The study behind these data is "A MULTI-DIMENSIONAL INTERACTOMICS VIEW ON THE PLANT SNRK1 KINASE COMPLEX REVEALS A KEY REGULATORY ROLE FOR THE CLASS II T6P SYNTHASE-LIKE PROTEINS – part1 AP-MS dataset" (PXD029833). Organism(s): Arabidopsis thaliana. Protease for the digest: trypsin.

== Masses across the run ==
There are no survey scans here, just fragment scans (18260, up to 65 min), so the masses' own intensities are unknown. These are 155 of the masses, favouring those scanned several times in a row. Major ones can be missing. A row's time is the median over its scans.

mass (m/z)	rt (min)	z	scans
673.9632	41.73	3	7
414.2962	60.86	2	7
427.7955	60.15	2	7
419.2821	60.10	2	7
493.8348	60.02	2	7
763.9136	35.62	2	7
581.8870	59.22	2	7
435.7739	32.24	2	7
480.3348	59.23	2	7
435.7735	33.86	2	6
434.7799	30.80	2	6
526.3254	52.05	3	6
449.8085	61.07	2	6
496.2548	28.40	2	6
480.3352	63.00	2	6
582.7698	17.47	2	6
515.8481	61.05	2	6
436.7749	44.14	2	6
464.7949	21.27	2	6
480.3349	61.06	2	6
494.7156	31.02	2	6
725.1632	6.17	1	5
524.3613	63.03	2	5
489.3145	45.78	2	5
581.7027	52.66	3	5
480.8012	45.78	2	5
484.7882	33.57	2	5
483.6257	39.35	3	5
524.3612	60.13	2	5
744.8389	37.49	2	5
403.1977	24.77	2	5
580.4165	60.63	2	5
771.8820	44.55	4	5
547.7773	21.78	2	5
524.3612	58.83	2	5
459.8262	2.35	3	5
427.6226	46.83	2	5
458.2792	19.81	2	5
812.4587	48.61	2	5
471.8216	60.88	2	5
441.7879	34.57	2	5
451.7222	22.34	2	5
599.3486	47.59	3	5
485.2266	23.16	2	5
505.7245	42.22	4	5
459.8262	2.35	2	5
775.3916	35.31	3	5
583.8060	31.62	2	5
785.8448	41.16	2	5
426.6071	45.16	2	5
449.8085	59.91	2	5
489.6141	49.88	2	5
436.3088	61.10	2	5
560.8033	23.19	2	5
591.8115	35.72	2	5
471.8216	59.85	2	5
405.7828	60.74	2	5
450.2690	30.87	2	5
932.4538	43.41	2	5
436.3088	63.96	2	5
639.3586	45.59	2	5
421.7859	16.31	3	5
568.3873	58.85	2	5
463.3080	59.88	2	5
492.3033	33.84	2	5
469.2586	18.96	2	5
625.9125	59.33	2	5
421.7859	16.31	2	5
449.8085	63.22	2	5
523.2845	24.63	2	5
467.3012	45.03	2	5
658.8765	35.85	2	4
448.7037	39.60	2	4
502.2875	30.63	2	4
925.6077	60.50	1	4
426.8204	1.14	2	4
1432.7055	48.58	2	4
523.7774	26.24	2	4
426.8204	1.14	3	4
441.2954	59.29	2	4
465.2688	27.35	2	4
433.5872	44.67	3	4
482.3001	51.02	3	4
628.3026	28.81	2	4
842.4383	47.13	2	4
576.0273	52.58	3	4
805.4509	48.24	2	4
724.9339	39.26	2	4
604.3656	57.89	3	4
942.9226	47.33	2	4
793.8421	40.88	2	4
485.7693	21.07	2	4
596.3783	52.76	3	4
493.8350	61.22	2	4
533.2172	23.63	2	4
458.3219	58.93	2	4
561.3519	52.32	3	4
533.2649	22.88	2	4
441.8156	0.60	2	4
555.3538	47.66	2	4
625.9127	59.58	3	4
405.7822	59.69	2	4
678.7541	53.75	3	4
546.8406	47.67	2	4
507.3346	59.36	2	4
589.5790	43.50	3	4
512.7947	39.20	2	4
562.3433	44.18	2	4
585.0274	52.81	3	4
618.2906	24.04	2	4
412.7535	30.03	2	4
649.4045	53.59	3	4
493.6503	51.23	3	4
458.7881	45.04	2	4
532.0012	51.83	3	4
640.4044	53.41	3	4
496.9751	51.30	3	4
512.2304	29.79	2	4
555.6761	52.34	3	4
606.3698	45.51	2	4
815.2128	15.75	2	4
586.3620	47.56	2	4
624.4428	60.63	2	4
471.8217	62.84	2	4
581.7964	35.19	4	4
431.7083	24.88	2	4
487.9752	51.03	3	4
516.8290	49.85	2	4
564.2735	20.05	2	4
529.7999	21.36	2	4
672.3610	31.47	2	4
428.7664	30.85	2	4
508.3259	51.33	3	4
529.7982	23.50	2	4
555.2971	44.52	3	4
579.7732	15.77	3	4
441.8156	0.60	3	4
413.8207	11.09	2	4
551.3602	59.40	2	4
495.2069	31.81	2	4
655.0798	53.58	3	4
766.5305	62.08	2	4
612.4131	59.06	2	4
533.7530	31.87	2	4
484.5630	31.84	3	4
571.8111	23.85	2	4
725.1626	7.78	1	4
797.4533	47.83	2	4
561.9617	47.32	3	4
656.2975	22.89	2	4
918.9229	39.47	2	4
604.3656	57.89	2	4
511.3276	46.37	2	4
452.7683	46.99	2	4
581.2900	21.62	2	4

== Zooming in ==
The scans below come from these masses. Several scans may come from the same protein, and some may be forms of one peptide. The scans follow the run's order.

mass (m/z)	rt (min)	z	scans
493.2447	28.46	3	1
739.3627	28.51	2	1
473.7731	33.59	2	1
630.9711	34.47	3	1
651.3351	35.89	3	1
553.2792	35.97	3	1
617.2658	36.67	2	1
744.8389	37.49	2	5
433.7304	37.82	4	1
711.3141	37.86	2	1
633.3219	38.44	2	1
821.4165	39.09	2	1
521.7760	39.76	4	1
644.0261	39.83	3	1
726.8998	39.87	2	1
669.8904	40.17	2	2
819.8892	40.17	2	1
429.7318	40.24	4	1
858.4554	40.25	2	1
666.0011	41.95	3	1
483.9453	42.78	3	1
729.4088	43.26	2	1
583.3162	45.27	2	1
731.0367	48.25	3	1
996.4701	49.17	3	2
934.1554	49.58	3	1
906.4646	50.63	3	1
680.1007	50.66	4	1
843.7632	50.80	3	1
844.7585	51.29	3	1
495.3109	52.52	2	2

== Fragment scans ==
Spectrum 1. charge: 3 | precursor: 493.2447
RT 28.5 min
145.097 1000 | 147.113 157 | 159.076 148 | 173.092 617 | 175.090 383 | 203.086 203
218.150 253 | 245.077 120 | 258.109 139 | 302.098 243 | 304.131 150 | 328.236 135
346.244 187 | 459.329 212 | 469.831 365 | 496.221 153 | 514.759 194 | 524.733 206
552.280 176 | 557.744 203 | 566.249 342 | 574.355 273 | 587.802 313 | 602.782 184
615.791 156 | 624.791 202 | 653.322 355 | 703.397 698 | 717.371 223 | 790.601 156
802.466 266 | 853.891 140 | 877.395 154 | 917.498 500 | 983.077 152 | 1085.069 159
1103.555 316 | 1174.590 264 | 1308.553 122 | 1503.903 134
Peaks accounted for: y1 = 147.113; y2 = 218.150; y3 = 346.244; y4 = 459.329; y5 = 574.355; y6 = 703.397; y7 = 802.466; y8 = 917.498; y10 = 1103.555; y10²⁺ = 552.280; y11 = 1174.590; y11²⁺ = 587.802; y12²⁺ = 653.322; b2 = 173.092; b3 = 304.131; y3-H2O = 328.236; a2 = 145.097; internal AM-CO = 175.090; internal AM = 203.086; internal ED = 245.077; internal AGE = 258.109; internal GED = 302.098
Candidates, best first:
1) TAMAGEDVEDIKAK [almost certain, 99%]

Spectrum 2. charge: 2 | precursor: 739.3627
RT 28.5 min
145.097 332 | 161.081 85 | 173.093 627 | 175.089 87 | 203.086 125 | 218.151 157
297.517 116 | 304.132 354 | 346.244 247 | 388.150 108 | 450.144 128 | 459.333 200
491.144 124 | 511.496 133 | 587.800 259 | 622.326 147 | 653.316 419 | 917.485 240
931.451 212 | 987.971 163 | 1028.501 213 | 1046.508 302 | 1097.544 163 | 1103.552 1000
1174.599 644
The same neutral mass as scan 1, in a different charge state and at about the same time. The peaks in common include scan 1's y2, y3, y4, y8, y10, y11, y11²⁺ and y12²⁺.
Peaks accounted for: y2 = 218.151; y3 = 346.244; y4 = 459.333; y8 = 917.485; y10 = 1103.552; y11 = 1174.599; y11²⁺ = 587.800; y12²⁺ = 653.316; b2 = 173.093; b3 = 304.132; a2 = 145.097; internal AM-CO = 175.089; internal AM = 203.086
Candidates, best first:
1) TAMAGEDVEDIKAK [almost certain, 99%]

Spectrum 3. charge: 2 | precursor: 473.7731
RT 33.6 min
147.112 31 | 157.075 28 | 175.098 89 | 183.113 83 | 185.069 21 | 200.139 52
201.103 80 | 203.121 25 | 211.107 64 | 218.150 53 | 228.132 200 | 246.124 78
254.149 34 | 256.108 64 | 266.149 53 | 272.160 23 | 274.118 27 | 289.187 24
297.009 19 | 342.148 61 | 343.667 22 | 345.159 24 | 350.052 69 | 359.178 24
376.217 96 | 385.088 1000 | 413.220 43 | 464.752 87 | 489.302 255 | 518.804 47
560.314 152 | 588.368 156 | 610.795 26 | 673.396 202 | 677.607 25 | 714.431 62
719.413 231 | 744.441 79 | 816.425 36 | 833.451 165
Peaks accounted for: y1 = 147.112; y2 = 218.150; y3 = 289.187; y4 = 376.217; y5 = 489.302; y6 = 588.368; y7 = 719.413; y8 = 833.451; b2 = 228.132; b3 = 359.178; y3-NH3 = 272.160; y8-NH3 = 816.425; b2-NH3 = 211.107; b3-NH3 = 342.148; a2 = 200.139; internal NMV = 345.159
Candidates, best first:
1) LNMVLSAAK [almost certain, 99%]

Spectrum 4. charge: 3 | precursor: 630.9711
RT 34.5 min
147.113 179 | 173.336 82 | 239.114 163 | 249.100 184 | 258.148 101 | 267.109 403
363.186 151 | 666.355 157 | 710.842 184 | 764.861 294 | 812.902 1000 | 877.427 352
Peaks accounted for: y1 = 147.113; y3 = 363.186; y13²⁺ = 812.902; y14²⁺ = 877.427; b2 = 267.109; b12²⁺ = 764.861; y2-H2O = 258.148; b2-H2O = 249.100; a2 = 239.114
Candidates, best first:
1) HEWEQYREGVTLSEK [highly likely, 90%]

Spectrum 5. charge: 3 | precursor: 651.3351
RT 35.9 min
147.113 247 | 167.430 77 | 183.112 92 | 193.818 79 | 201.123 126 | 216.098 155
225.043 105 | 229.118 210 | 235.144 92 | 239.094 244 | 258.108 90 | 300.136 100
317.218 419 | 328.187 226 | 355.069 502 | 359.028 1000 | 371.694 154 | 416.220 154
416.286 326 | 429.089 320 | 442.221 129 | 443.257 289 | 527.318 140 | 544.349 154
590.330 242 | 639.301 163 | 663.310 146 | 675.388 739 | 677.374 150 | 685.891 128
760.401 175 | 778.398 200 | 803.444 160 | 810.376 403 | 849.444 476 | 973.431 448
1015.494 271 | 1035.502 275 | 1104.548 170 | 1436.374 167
Peaks accounted for: y1 = 147.113; y3 = 317.218; y4 = 416.286; y5 = 544.349; y6 = 675.388; y7 = 803.444; b4 = 443.257; b5 = 590.330; b6 = 677.374; b7 = 778.398; b8 = 849.444; b10 = 1035.502; b12²⁺ = 639.301; y5-NH3 = 527.318; y9-NH3 = 1015.494; b7-H2O = 760.401; b8-H2O²⁺ = 416.220; internal SQ = 216.098; internal AAD = 258.108
Candidates, best first:
1) KSQVFSTAADNQMQVGIK [almost certain, 99%]

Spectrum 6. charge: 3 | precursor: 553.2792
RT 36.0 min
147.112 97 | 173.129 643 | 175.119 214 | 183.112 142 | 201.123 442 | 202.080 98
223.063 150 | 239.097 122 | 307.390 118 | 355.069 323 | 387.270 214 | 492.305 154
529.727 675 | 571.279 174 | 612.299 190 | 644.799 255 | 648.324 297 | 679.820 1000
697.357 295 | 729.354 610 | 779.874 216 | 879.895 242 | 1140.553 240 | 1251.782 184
Peaks accounted for: y1 = 175.119; y3 = 387.270; y10 = 1140.553; y12²⁺ = 679.820; y13²⁺ = 729.354; y14²⁺ = 779.874; b2 = 201.123; y13-CH4SO²⁺ = 697.357; b2-H2O = 183.112; a2 = 173.129
Candidates, best first:
1) VTVAM[Oxidation]GTDHDLDLVR [highly likely, 90%]

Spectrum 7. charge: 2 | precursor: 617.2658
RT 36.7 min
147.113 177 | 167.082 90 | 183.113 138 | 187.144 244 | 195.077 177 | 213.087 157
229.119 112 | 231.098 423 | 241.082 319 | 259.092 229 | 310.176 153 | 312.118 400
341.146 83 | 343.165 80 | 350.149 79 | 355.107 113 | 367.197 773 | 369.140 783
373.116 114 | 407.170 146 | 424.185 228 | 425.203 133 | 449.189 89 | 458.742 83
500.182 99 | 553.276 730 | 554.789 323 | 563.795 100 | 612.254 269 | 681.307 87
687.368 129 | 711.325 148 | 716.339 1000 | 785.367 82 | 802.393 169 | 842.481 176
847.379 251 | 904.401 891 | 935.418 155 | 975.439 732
Peaks accounted for: y1 = 147.113; y2 = 310.176; y3 = 367.197; y4 = 553.276; y5 = 716.339; y6 = 847.379; y7 = 904.401; y8 = 975.439; b2 = 259.092; b2-H2O = 241.082; b3-H2O = 312.118; b4-H2O = 369.140; b5-H2O = 500.182; a2 = 231.098; internal YW = 350.149; internal YWG = 407.170
Candidates, best first:
1) EEAGMYWGYK [almost certain, 99%]

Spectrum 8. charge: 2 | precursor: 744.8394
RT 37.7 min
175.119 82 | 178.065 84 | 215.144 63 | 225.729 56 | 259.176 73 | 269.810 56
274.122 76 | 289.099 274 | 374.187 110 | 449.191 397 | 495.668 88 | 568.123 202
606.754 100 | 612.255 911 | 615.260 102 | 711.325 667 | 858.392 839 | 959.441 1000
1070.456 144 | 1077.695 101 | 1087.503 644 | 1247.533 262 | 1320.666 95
Peaks accounted for: none made
Candidates, best first: no peptide assigned

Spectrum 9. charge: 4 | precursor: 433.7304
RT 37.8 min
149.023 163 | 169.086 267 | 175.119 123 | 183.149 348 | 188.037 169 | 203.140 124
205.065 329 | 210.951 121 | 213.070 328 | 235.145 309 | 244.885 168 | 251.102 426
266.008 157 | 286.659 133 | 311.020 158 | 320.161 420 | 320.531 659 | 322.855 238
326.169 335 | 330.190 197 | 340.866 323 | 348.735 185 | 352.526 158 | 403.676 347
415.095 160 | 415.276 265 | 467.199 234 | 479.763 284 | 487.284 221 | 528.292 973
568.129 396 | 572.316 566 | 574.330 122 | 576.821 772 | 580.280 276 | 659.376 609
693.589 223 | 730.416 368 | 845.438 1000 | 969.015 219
Peaks accounted for: y1 = 175.119; y5 = 659.376; y5²⁺ = 330.190; y6 = 730.416; y7 = 845.438; y8²⁺ = 479.763; y9²⁺ = 528.292; y9³⁺ = 352.526; y10²⁺ = 576.821; b3 = 320.161; b4 = 467.199; b5 = 580.280; a2 = 235.145; internal GM[Oxidation] = 205.065; internal PLD = 326.169
Candidates, best first:
1) YVGM[Oxidation]LPPLDAPHHLR [almost certain, 99%]

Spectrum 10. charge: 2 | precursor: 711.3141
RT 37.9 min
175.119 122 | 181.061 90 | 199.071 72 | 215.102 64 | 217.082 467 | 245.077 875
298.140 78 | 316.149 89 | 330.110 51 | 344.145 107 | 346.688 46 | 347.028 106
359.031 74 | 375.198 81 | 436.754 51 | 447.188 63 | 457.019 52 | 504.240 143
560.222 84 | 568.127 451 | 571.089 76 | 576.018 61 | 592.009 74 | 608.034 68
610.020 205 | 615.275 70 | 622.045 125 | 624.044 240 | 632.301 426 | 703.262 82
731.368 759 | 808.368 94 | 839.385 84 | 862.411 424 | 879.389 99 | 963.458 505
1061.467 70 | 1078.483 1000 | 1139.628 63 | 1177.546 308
Peaks accounted for: y1 = 175.119; y3 = 375.198; y4 = 504.240; y5 = 632.301; y6 = 731.368; y7 = 862.411; y8 = 963.458; y9 = 1078.483; y10 = 1177.546; b2 = 245.077; b3 = 344.145; b5 = 560.222; y5-NH3 = 615.275; y9-NH3 = 1061.467; a2 = 217.082; a3 = 316.149; internal VD = 215.102; internal VDTM = 447.188
Candidates, best first:
1) DEVDTMVQEAER [almost certain, 99%]

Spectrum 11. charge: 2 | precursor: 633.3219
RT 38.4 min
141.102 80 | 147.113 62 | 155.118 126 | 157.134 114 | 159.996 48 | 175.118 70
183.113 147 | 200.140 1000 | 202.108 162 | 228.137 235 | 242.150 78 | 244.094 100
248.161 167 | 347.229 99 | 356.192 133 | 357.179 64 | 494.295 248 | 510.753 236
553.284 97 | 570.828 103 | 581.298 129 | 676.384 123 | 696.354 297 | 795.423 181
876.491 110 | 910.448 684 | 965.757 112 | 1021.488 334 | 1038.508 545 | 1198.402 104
Peaks accounted for: y1 = 147.113; y2 = 248.161; y3 = 347.229; y4 = 494.295; y6 = 696.354; y7 = 795.423; y8 = 910.448; y9 = 1038.508; b2 = 228.137; b3 = 356.192; y9-NH3 = 1021.488; y9-H2O²⁺ = 510.753; a2 = 200.140; internal LQ = 242.150; internal QD = 244.094; internal LQD = 357.179
Candidates, best first:
1) NLQDVSDFVTK [almost certain, 99%]

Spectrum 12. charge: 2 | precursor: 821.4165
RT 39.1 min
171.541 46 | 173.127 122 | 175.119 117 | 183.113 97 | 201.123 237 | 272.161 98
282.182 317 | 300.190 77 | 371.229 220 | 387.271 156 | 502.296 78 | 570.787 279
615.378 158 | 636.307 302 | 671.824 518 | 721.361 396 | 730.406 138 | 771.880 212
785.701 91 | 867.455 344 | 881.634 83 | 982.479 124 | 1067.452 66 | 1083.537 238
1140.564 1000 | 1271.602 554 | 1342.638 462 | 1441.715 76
Against scan 6, the neutral mass is about 16.00 Da lighter. Recurring here: scan 6's b2, y1, y3 and y10. Moved by the same mass, divided by the ion's charge: that scan's y12²⁺ to 671.824, y13²⁺ to 721.361, y14²⁺ to 771.880.
Peaks accounted for: y1 = 175.119; y3 = 387.271; y4 = 502.296; y5 = 615.378; y6 = 730.406; y7 = 867.455; y8 = 982.479; y9 = 1083.537; y10 = 1140.564; y10²⁺ = 570.787; y11 = 1271.602; y11²⁺ = 636.307; y12 = 1342.638; y12²⁺ = 671.824; y13 = 1441.715; y13²⁺ = 721.361; y14²⁺ = 771.880; b2 = 201.123; b3 = 300.190; b4 = 371.229; b2-H2O = 183.113; b3-H2O = 282.182; a2 = 173.127; internal TVA = 272.161
Candidates, best first:
1) VTVAMGTDHDLDLVR [almost certain, 99%]

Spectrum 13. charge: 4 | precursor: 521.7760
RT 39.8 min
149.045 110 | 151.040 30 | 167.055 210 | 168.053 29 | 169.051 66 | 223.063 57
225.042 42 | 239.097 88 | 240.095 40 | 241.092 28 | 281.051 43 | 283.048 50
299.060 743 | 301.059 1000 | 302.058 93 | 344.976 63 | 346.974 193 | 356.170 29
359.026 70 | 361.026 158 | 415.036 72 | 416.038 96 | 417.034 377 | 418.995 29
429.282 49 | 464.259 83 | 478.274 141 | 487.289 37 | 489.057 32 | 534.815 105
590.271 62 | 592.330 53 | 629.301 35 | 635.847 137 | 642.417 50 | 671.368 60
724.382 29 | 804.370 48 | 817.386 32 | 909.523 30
Peaks accounted for: y8²⁺ = 478.274; y9²⁺ = 534.815; y10²⁺ = 592.330; y11²⁺ = 635.847; y12²⁺ = 671.368; b5 = 629.301; b6-H2O = 724.382
Candidates, best first:
1) IHQYSLASDIAQSQLRPR selected as M+1 [about even, 50%]
2) IHQ[Deamidated]YSLASDIAQSQLRPR [about even, 40%]
The extra dalton could be deamidation or an isotope peak.

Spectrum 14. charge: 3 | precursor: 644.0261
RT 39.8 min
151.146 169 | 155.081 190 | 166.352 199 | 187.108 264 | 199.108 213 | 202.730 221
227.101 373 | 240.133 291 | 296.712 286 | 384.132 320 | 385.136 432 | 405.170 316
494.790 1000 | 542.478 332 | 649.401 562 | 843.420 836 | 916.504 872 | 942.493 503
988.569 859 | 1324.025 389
Peaks accounted for: y6 = 649.401; y9 = 988.569; y9²⁺ = 494.790; b2 = 187.108; b9 = 843.420; b10 = 942.493; b3-H2O = 240.133; internal PE-CO = 199.108; internal PE = 227.101
Candidates, best first:
1) VSAAGVKDDVPEIAFVGKK [about even, 60%]

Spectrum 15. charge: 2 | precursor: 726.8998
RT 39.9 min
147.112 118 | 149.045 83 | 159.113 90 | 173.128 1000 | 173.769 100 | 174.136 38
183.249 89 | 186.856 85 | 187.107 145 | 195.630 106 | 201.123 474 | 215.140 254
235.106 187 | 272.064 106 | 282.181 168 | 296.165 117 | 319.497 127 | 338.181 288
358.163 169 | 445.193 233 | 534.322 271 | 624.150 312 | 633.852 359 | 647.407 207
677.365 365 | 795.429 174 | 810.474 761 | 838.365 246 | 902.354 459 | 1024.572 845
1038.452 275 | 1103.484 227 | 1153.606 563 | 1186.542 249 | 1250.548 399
Peaks accounted for: y1 = 147.112; y5 = 534.322; y6 = 647.407; y7 = 810.474; y9 = 1024.572; y10 = 1153.606; y11²⁺ = 633.852; y12²⁺ = 677.365; b2 = 187.107; b3-H2O = 282.181; a2 = 159.113; internal SL-CO = 173.128; internal SL = 201.123; internal LED = 358.163; internal SLED = 445.193
Candidates, best first:
1) VSLEDVYLGTTKK [almost certain, 99%]

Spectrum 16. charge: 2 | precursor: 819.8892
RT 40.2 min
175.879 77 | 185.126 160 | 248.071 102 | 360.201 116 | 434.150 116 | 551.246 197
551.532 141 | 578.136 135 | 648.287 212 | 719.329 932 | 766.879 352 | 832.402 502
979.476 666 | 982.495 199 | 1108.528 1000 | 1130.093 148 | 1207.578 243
Peaks accounted for: y3 = 360.201; y5 = 648.287; y6 = 719.329; y7 = 832.402; y8 = 979.476; y9 = 1108.528; y10 = 1207.578; b2 = 185.126; internal SC[Carbamidomethyl] = 248.071
Candidates, best first:
1) LASC[Carbamidomethyl]VEFLAQC[Carbamidomethyl]NAR [almost certain, 99%]

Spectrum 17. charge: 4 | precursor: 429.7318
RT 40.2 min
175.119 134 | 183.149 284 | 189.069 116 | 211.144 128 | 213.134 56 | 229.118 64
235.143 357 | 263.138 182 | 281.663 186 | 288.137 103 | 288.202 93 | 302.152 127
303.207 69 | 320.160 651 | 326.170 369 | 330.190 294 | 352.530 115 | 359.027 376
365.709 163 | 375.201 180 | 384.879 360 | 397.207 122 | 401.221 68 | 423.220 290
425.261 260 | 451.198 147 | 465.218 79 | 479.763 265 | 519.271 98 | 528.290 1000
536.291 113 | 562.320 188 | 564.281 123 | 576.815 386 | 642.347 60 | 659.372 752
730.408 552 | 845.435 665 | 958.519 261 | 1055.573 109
Compared with scan 9, this peptide measures about 15.99 Da lighter. Shared peaks include that scan's y5, y5²⁺, y6, y7, y8²⁺, y9²⁺, y9³⁺ and y10²⁺. Moved by the same mass: scan 9's b4 to 451.198, b5 to 564.281.
Peaks accounted for: y1 = 175.119; y2 = 288.202; y3 = 425.261; y3²⁺ = 213.134; y4 = 562.320; y4²⁺ = 281.663; y5 = 659.372; y5²⁺ = 330.190; y6 = 730.408; y6²⁺ = 365.709; y7 = 845.435; y7²⁺ = 423.220; y8 = 958.519; y8²⁺ = 479.763; y9 = 1055.573; y9²⁺ = 528.290; y9³⁺ = 352.530; y10²⁺ = 576.815; y10³⁺ = 384.879; b2 = 263.138; b3 = 320.160; b4 = 451.198; b5 = 564.281; y5-NH3 = 642.347; b3-H2O = 302.152; a2 = 235.143; a5 = 536.291; internal LP-CO = 183.149; internal GM = 189.069; internal LP = 211.144; internal LD = 229.118; internal VGM = 288.137; internal PLD = 326.170; internal PLDA = 397.207; internal VGML = 401.221
Candidates, best first:
1) YVGMLPPLDAPHHLR [almost certain, 99%]

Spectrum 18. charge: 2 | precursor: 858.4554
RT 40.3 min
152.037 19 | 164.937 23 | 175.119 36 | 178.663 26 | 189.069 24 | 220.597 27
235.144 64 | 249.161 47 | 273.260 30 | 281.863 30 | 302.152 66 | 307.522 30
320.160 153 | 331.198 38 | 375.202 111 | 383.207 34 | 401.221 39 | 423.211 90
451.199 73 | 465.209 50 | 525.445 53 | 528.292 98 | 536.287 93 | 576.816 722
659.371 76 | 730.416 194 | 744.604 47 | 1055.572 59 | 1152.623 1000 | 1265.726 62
The same neutral mass as scan 17, in a different charge state and at about the same time. Shared peaks include that scan's b3, b4, y1, y5, y6, y9, y9²⁺ and y10²⁺.
Peaks accounted for: y1 = 175.119; y5 = 659.371; y6 = 730.416; y9 = 1055.572; y9²⁺ = 528.292; y10 = 1152.623; y10²⁺ = 576.816; b3 = 320.160; b4 = 451.199; b3-H2O = 302.152; a2 = 235.144; internal GM = 189.069; internal VGML = 401.221
Candidates, best first:
1) YVGMLPPLDAPHHLR [almost certain, 99%]

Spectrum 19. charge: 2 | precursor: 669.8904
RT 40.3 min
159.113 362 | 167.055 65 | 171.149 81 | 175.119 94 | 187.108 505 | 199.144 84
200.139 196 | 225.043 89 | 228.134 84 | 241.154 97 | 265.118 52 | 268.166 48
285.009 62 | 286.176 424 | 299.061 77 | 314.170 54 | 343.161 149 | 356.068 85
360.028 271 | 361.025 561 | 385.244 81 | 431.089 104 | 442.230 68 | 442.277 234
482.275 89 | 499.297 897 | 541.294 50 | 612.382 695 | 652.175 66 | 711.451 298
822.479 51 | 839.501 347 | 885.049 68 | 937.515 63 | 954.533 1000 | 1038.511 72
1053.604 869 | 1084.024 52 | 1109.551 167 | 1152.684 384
Peaks accounted for: y1 = 175.119; y4 = 442.277; y5 = 499.297; y6 = 612.382; y7 = 711.451; y8 = 839.501; y9 = 954.533; y10 = 1053.604; b2 = 187.108; b3 = 286.176; b4 = 385.244; y5-NH3 = 482.275; y9-NH3 = 937.515; b3-H2O = 268.166; b8-H2O = 822.479; a2 = 159.113; internal VV-CO = 171.149; internal VV = 199.144; internal QV-CO = 200.139; internal QV = 228.134; internal VVD = 314.170; internal VDQ = 343.161; internal VVDQ = 442.230
Candidates, best first:
1) SVVVDQVLGPGIR [almost certain, 99%]

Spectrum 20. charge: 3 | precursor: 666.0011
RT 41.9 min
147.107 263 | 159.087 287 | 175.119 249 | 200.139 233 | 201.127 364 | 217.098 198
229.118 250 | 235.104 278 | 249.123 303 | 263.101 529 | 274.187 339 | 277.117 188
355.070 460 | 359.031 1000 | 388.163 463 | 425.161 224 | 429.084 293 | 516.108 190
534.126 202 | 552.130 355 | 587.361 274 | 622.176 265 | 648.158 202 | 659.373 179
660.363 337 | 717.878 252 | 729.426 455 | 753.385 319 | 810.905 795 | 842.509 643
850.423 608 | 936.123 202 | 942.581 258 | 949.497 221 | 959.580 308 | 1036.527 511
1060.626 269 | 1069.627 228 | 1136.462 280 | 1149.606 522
Peaks accounted for: y9 = 850.423; y10 = 949.497; y11 = 1036.527; y12 = 1149.606; y14²⁺ = 660.363; y15²⁺ = 717.878; y16²⁺ = 753.385; y17²⁺ = 810.905; b2 = 263.101; a2 = 235.104
Candidates, best first:
1) FDIDAN[Deamidated]GILSVSASDKGTGK [highly likely, 90%]

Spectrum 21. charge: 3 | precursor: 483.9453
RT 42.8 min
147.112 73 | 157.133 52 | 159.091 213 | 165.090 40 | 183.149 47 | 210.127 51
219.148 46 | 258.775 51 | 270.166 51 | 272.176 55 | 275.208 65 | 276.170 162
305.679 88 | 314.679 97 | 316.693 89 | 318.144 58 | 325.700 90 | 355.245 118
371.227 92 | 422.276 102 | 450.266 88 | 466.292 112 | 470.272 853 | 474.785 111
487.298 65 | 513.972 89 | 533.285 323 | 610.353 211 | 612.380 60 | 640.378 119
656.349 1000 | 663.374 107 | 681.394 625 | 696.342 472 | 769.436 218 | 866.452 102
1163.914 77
Peaks accounted for: y1 = 147.112; y2 = 275.208; y3 = 422.276; y5 = 610.353; y5²⁺ = 305.679; y6 = 681.394; b3 = 355.245; b4 = 470.272; b5 = 656.349; b6 = 769.436; y6-H2O = 663.374; internal FK = 276.170; Imm-W = 159.091
Candidates, best first:
1) RVVDWLASTFKK [almost certain, 99%]

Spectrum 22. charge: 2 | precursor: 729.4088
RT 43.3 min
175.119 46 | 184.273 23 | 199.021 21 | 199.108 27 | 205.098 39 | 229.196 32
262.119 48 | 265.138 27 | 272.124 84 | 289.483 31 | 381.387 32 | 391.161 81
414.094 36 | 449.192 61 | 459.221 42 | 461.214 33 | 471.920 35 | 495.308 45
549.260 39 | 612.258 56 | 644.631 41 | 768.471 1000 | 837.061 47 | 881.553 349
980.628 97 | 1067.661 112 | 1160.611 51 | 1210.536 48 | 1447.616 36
Peaks accounted for: y1 = 175.119; y7 = 768.471; y8 = 881.553; y9 = 980.628; y10 = 1067.661; b2 = 205.098; b3 = 262.119; b4 = 391.161
Candidates, best first:
1) FGGESVIPGNIIVR [almost certain, 99%]

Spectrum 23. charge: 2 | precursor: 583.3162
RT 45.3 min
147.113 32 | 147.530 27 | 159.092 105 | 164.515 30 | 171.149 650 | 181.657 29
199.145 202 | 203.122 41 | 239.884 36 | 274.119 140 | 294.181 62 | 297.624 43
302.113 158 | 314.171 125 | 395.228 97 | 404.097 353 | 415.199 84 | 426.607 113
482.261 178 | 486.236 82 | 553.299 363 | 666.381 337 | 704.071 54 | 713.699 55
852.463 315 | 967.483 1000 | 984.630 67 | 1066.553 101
Peaks accounted for: y1 = 147.113; y2 = 294.181; y3 = 395.228; y4 = 482.261; y5 = 553.299; y6 = 666.381; y7 = 852.463; y8 = 967.483; y9 = 1066.553; b2 = 199.145; b3 = 314.171; a2 = 171.149; internal DW-CO = 274.119; internal DW = 302.113; internal DWL = 415.199; internal DWLA = 486.236; Imm-W = 159.092
Candidates, best first:
1) VVDWLASTFK [almost certain, 99%]

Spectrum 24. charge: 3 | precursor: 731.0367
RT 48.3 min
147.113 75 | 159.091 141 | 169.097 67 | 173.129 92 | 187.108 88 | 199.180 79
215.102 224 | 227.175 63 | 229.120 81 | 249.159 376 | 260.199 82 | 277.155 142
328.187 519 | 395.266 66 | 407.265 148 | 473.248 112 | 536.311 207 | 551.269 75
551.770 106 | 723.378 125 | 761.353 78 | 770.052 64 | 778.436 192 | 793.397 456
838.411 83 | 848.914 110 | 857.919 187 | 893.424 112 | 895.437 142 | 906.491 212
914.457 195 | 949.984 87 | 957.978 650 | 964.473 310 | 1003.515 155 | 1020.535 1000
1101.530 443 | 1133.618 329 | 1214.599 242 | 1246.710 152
Peaks accounted for: y4 = 473.248; y7 = 893.424; y8 = 964.473; y9 = 1101.530; y9²⁺ = 551.269; y10 = 1214.599; y14²⁺ = 793.397; y15²⁺ = 857.919; y16²⁺ = 914.457; y17²⁺ = 957.978; b2 = 277.155; y15-H2O²⁺ = 848.914; a2 = 249.159; internal SV-H2O = 169.097; internal SV = 187.108
Candidates, best first:
1) LYSLEANSVIHALC[Carbamidomethyl]FSPNR [almost certain, 99%]

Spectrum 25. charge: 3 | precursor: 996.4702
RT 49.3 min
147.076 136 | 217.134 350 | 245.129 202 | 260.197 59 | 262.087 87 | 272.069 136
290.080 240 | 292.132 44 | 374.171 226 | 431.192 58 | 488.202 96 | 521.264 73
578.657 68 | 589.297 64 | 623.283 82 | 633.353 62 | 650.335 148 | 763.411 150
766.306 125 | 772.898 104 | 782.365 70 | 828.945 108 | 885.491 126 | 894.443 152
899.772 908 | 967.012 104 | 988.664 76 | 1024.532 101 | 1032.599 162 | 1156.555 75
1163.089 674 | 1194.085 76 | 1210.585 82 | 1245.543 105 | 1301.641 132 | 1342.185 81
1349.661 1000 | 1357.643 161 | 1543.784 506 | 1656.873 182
Peaks accounted for: y2 = 260.197; y6 = 650.335; y7 = 763.411; y10 = 1032.599; y15 = 1543.784; y16 = 1656.873; y16²⁺ = 828.945; y17²⁺ = 885.491; y18²⁺ = 967.012; y19²⁺ = 1024.532; y22²⁺ = 1163.089; y25²⁺ = 1349.661; b2 = 290.080; b2-H2O = 272.069; a2 = 262.087; internal PF-CO = 217.134; internal PF = 245.129; internal PFE = 374.171; internal PFEG = 431.192
Candidates, best first:
1) EC[Carbamidomethyl]PFEGGYDYLIGTSEHGLVISSSELK [highly likely, 90%]

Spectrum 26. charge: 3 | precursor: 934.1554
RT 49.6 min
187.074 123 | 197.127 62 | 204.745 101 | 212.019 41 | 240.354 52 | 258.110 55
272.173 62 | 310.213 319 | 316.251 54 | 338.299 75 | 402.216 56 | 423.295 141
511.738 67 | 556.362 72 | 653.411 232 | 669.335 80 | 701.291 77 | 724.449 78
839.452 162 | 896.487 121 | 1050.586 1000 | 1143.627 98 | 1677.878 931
Peaks accounted for: y2 = 272.173; y5 = 556.362; y6 = 653.411; y7 = 724.449; y15 = 1677.878; y15²⁺ = 839.452; y19²⁺ = 1050.586; y20²⁺ = 1143.627; b3 = 258.110; b6 = 701.291; internal GE = 187.074; internal PV = 197.127; internal PVI = 310.213; internal PVII = 423.295
Candidates, best first:
1) EAGEQWPVIIPDEELLQEAPGVKPR [highly likely, 90%]

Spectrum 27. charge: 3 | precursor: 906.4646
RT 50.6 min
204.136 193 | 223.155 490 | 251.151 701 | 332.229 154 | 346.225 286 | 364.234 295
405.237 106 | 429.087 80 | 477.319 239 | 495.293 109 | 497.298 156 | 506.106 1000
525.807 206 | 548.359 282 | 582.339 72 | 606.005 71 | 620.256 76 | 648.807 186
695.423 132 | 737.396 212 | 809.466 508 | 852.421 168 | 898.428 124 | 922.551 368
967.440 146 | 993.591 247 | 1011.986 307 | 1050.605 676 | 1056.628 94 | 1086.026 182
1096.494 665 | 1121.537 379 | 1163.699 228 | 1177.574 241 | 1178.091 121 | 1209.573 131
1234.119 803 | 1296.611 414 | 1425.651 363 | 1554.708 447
Peaks accounted for: y2 = 204.136; y3 = 332.229; y4 = 495.293; y6 = 737.396; y7 = 852.421; y8 = 967.440; y9 = 1096.494; y10 = 1209.573; y11 = 1296.611; y11²⁺ = 648.807; y12 = 1425.651; y13 = 1554.708; y16²⁺ = 898.428; y19²⁺ = 1011.986; y22²⁺ = 1177.574; y23²⁺ = 1234.119; b2 = 251.151; b3 = 364.234; b4 = 477.319; b5 = 548.359; b6 = 695.423; b8 = 809.466; b8²⁺ = 405.237; b9 = 922.551; b10 = 993.591; b10²⁺ = 497.298; b11 = 1050.605; b11²⁺ = 525.807; b12 = 1163.699; b3-H2O = 346.225; a2 = 223.155
Candidates, best first:
1) HLLIAFGGLAGLEESIEDDNQYKGK [almost certain, 99%]

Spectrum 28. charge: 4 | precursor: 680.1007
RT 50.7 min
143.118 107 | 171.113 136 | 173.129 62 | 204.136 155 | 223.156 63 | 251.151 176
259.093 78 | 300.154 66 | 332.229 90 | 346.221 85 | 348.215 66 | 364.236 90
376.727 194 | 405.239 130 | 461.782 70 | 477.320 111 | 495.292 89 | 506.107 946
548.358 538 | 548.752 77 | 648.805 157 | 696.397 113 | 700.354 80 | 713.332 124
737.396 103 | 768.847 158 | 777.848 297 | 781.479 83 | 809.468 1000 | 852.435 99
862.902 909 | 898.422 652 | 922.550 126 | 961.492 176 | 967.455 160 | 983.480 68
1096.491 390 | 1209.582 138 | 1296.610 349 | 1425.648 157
The same neutral mass as scan 27, in a different charge state and at about the same time. Recurring here: scan 27's y7, y8, y9, y10, y11, y11²⁺, y12 and y16²⁺.
Peaks accounted for: y2 = 204.136; y3 = 332.229; y4 = 495.292; y6 = 737.396; y7 = 852.435; y8 = 967.455; y9 = 1096.491; y9²⁺ = 548.752; y10 = 1209.582; y11 = 1296.610; y11²⁺ = 648.805; y12 = 1425.648; y12²⁺ = 713.332; y13²⁺ = 777.848; y15²⁺ = 862.902; y16²⁺ = 898.422; y18²⁺ = 983.480; b2 = 251.151; b3 = 364.236; b4 = 477.320; b5 = 548.358; b6²⁺ = 348.215; b7²⁺ = 376.727; b8 = 809.468; b8²⁺ = 405.239; b9 = 922.550; b9²⁺ = 461.782; y13-H2O²⁺ = 768.847; b3-H2O = 346.221; a2 = 223.156; a8 = 781.479; internal GL-CO = 143.118; internal GL = 171.113; internal EE = 259.093; internal GLE = 300.154
Candidates, best first:
1) HLLIAFGGLAGLEESIEDDNQYKGK [almost certain, 99%]

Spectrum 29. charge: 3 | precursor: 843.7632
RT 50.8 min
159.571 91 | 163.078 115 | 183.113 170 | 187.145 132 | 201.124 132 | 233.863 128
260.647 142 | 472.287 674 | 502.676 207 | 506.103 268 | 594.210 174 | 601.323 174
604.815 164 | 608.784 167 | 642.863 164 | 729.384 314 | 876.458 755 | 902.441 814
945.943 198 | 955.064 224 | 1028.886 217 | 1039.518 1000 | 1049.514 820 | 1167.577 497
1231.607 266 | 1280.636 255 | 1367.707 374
Peaks accounted for: y4 = 472.287; y5 = 601.323; y6 = 729.384; y7 = 876.458; y8 = 1039.518; y9 = 1167.577; y11 = 1367.707; b8 = 902.441; b9 = 1049.514; b11-H2O = 1231.607; a2 = 187.145; internal IS-H2O = 183.113; internal IS = 201.124
Candidates, best first:
1) TIRAEEAMFISLQYFQEPISR [highly likely, 90%]

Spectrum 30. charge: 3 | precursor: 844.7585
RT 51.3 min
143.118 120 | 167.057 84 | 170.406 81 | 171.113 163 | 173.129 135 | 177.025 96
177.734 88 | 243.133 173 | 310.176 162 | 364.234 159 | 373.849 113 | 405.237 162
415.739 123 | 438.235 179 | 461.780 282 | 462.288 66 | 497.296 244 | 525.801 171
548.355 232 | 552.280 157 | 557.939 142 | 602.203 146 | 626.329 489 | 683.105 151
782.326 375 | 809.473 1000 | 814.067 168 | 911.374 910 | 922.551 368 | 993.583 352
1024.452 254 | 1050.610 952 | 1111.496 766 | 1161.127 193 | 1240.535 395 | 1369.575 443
Against scan 27, the neutral mass is about 185.12 Da lighter. Shared peaks include scan 27's b3, b5, b8, b8²⁺, b9, b10, b10²⁺ and b11. Shifted by that mass: scan 27's y4 to 310.176 (y2 here), y6 to 552.280 (y4 here), y8 to 782.326 (y6 here), y9 to 911.374 (y7 here), y10 to 1024.452 (y8 here).
Peaks accounted for: y2 = 310.176; y3 = 438.235; y4 = 552.280; y6 = 782.326; y7 = 911.374; y8 = 1024.452; y9 = 1111.496; y10 = 1240.535; y11 = 1369.575; b3 = 364.234; b5 = 548.355; b8 = 809.473; b8²⁺ = 405.237; b9 = 922.551; b9²⁺ = 461.780; b10 = 993.583; b10²⁺ = 497.296; b11 = 1050.610; internal GL-CO = 143.118; internal GL = 171.113; internal LE = 243.133
Candidates, best first:
1) HLLIAFGGLAGLEESIEDDNQYK [almost certain, 99%]

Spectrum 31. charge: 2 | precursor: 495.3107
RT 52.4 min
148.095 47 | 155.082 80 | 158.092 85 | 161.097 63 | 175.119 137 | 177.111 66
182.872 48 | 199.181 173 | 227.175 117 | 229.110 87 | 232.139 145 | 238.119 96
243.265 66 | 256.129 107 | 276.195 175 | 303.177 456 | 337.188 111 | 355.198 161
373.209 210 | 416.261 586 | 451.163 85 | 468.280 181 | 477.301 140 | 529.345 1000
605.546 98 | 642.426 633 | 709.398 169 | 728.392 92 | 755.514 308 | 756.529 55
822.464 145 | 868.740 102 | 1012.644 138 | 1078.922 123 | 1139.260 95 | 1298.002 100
Peaks accounted for: y1 = 175.119; y4 = 416.261; y5 = 529.345; y6 = 642.426; y7 = 755.514; y1-NH3 = 158.092; internal II-CO = 199.181; internal II = 227.175
Candidates, best first:
1) FSIILGIAR [almost certain, 98%]

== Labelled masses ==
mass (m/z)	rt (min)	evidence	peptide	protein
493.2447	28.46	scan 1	TAMAGEDVEDIKAK	HSP70-9
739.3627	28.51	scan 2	TAMAGEDVEDIKAK	HSP70-9
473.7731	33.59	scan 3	LNMVLSAAK	hypothetical protein (A0A7G2ERR2)
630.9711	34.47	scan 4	HEWEQYREGVTLSEK	hypothetical protein (A0A7G2FF39)
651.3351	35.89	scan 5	KSQVFSTAADNQMQVGIK	HSP70-9
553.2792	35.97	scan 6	VTVAM[Oxidation]GTDHDLDLVR	hypothetical protein (A0A7G2FF39)
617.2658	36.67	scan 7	EEAGMYWGYK	hypothetical protein (A0A7G2FF39)
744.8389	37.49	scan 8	unknown	-
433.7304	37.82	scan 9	YVGM[Oxidation]LPPLDAPHHLR	hypothetical protein (A0A7G2FF39)
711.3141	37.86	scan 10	DEVDTMVQEAER	HSP70-7
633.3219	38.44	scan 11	NLQDVSDFVTK	PPAN
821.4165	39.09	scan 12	VTVAMGTDHDLDLVR	hypothetical protein (A0A7G2FF39)
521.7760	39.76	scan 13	IHQYSLASDIAQSQLRPR selected as M+1 (uncertain)	PPAN
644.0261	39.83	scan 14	VSAAGVKDDVPEIAFVGKK (uncertain)	Eukaryotic translation initiation factor 5B (A0A7G2E3E1), if the peptide is right
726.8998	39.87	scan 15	VSLEDVYLGTTKK	ATJ2
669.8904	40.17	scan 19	SVVVDQVLGPGIR	hypothetical protein (A0A7G2FF39)
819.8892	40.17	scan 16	LASC[Carbamidomethyl]VEFLAQC[Carbamidomethyl]NAR	Large ribosomal subunit protein mL53 (A0A178UNV2)
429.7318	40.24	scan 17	YVGMLPPLDAPHHLR	hypothetical protein (A0A7G2FF39)
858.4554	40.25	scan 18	YVGMLPPLDAPHHLR	hypothetical protein (A0A7G2FF39)
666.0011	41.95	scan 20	FDIDAN[Deamidated]GILSVSASDKGTGK	HSP70-7
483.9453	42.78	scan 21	RVVDWLASTFKK	HSP70-7
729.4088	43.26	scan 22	FGGESVIPGNIIVR	Ribosomal protein L27-like (Q9LXF9)
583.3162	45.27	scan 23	VVDWLASTFK	HSP70-7
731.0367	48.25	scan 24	LYSLEANSVIHALC[Carbamidomethyl]FSPNR	RACK1A
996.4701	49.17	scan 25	EC[Carbamidomethyl]PFEGGYDYLIGTSEHGLVISSSELK	hypothetical protein (A0A7G2FF39)
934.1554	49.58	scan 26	EAGEQWPVIIPDEELLQEAPGVKPR	Large ribosomal subunit protein mL53 (A0A178UNV2)
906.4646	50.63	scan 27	HLLIAFGGLAGLEESIEDDNQYKGK	hypothetical protein (A0A7G2FF39)
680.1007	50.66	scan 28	HLLIAFGGLAGLEESIEDDNQYKGK	hypothetical protein (A0A7G2FF39)
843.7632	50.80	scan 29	TIRAEEAMFISLQYFQEPISR	hypothetical protein (A0A7G2FF39)
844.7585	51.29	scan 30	HLLIAFGGLAGLEESIEDDNQYK	hypothetical protein (A0A7G2FF39)
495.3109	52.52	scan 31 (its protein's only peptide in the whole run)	FSIILGIAR	PXC2 (rests on one peptide)

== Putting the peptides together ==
- Scans 1, 2 and 5: 2 peptides of Heat shock 70 kDa protein 9, mitochondrial (HSP70-9, Q8GUM2). These scans cover residues 466-483 and 618-631 of its 682 residues.
- Scans 4, 6, 7, 9, 12, 17, 18, 19, 25, 27, 28, 29 and 30: 9 peptides of hypothetical protein (AT9943_LOCUS19557, A0A7G2FF39). These scans cover residues 224-238, 240-254, 270-297, 307-316, 329-355, 361-385 and 405-425 of its 430 residues.
- Scans 10, 20, 21 and 23: 4 peptides of Heat shock 70 kDa protein 7, chloroplastic (HSP70-7, Q9LTX9). These scans cover residues 306-317, 547-566 and 581-592 of its 718 residues.
- Scans 11 and 13: 2 peptides of Peter Pan-like protein (PPAN, Q9ASU7). These scans cover residues 117-134 and 229-239 of its 345 residues.
- Scans 16 and 26: 2 peptides of Large ribosomal subunit protein mL53 (AXX17_At5g37050, A0A178UNV2). These scans cover residues 19-32 and 97-121 of its 127 residues.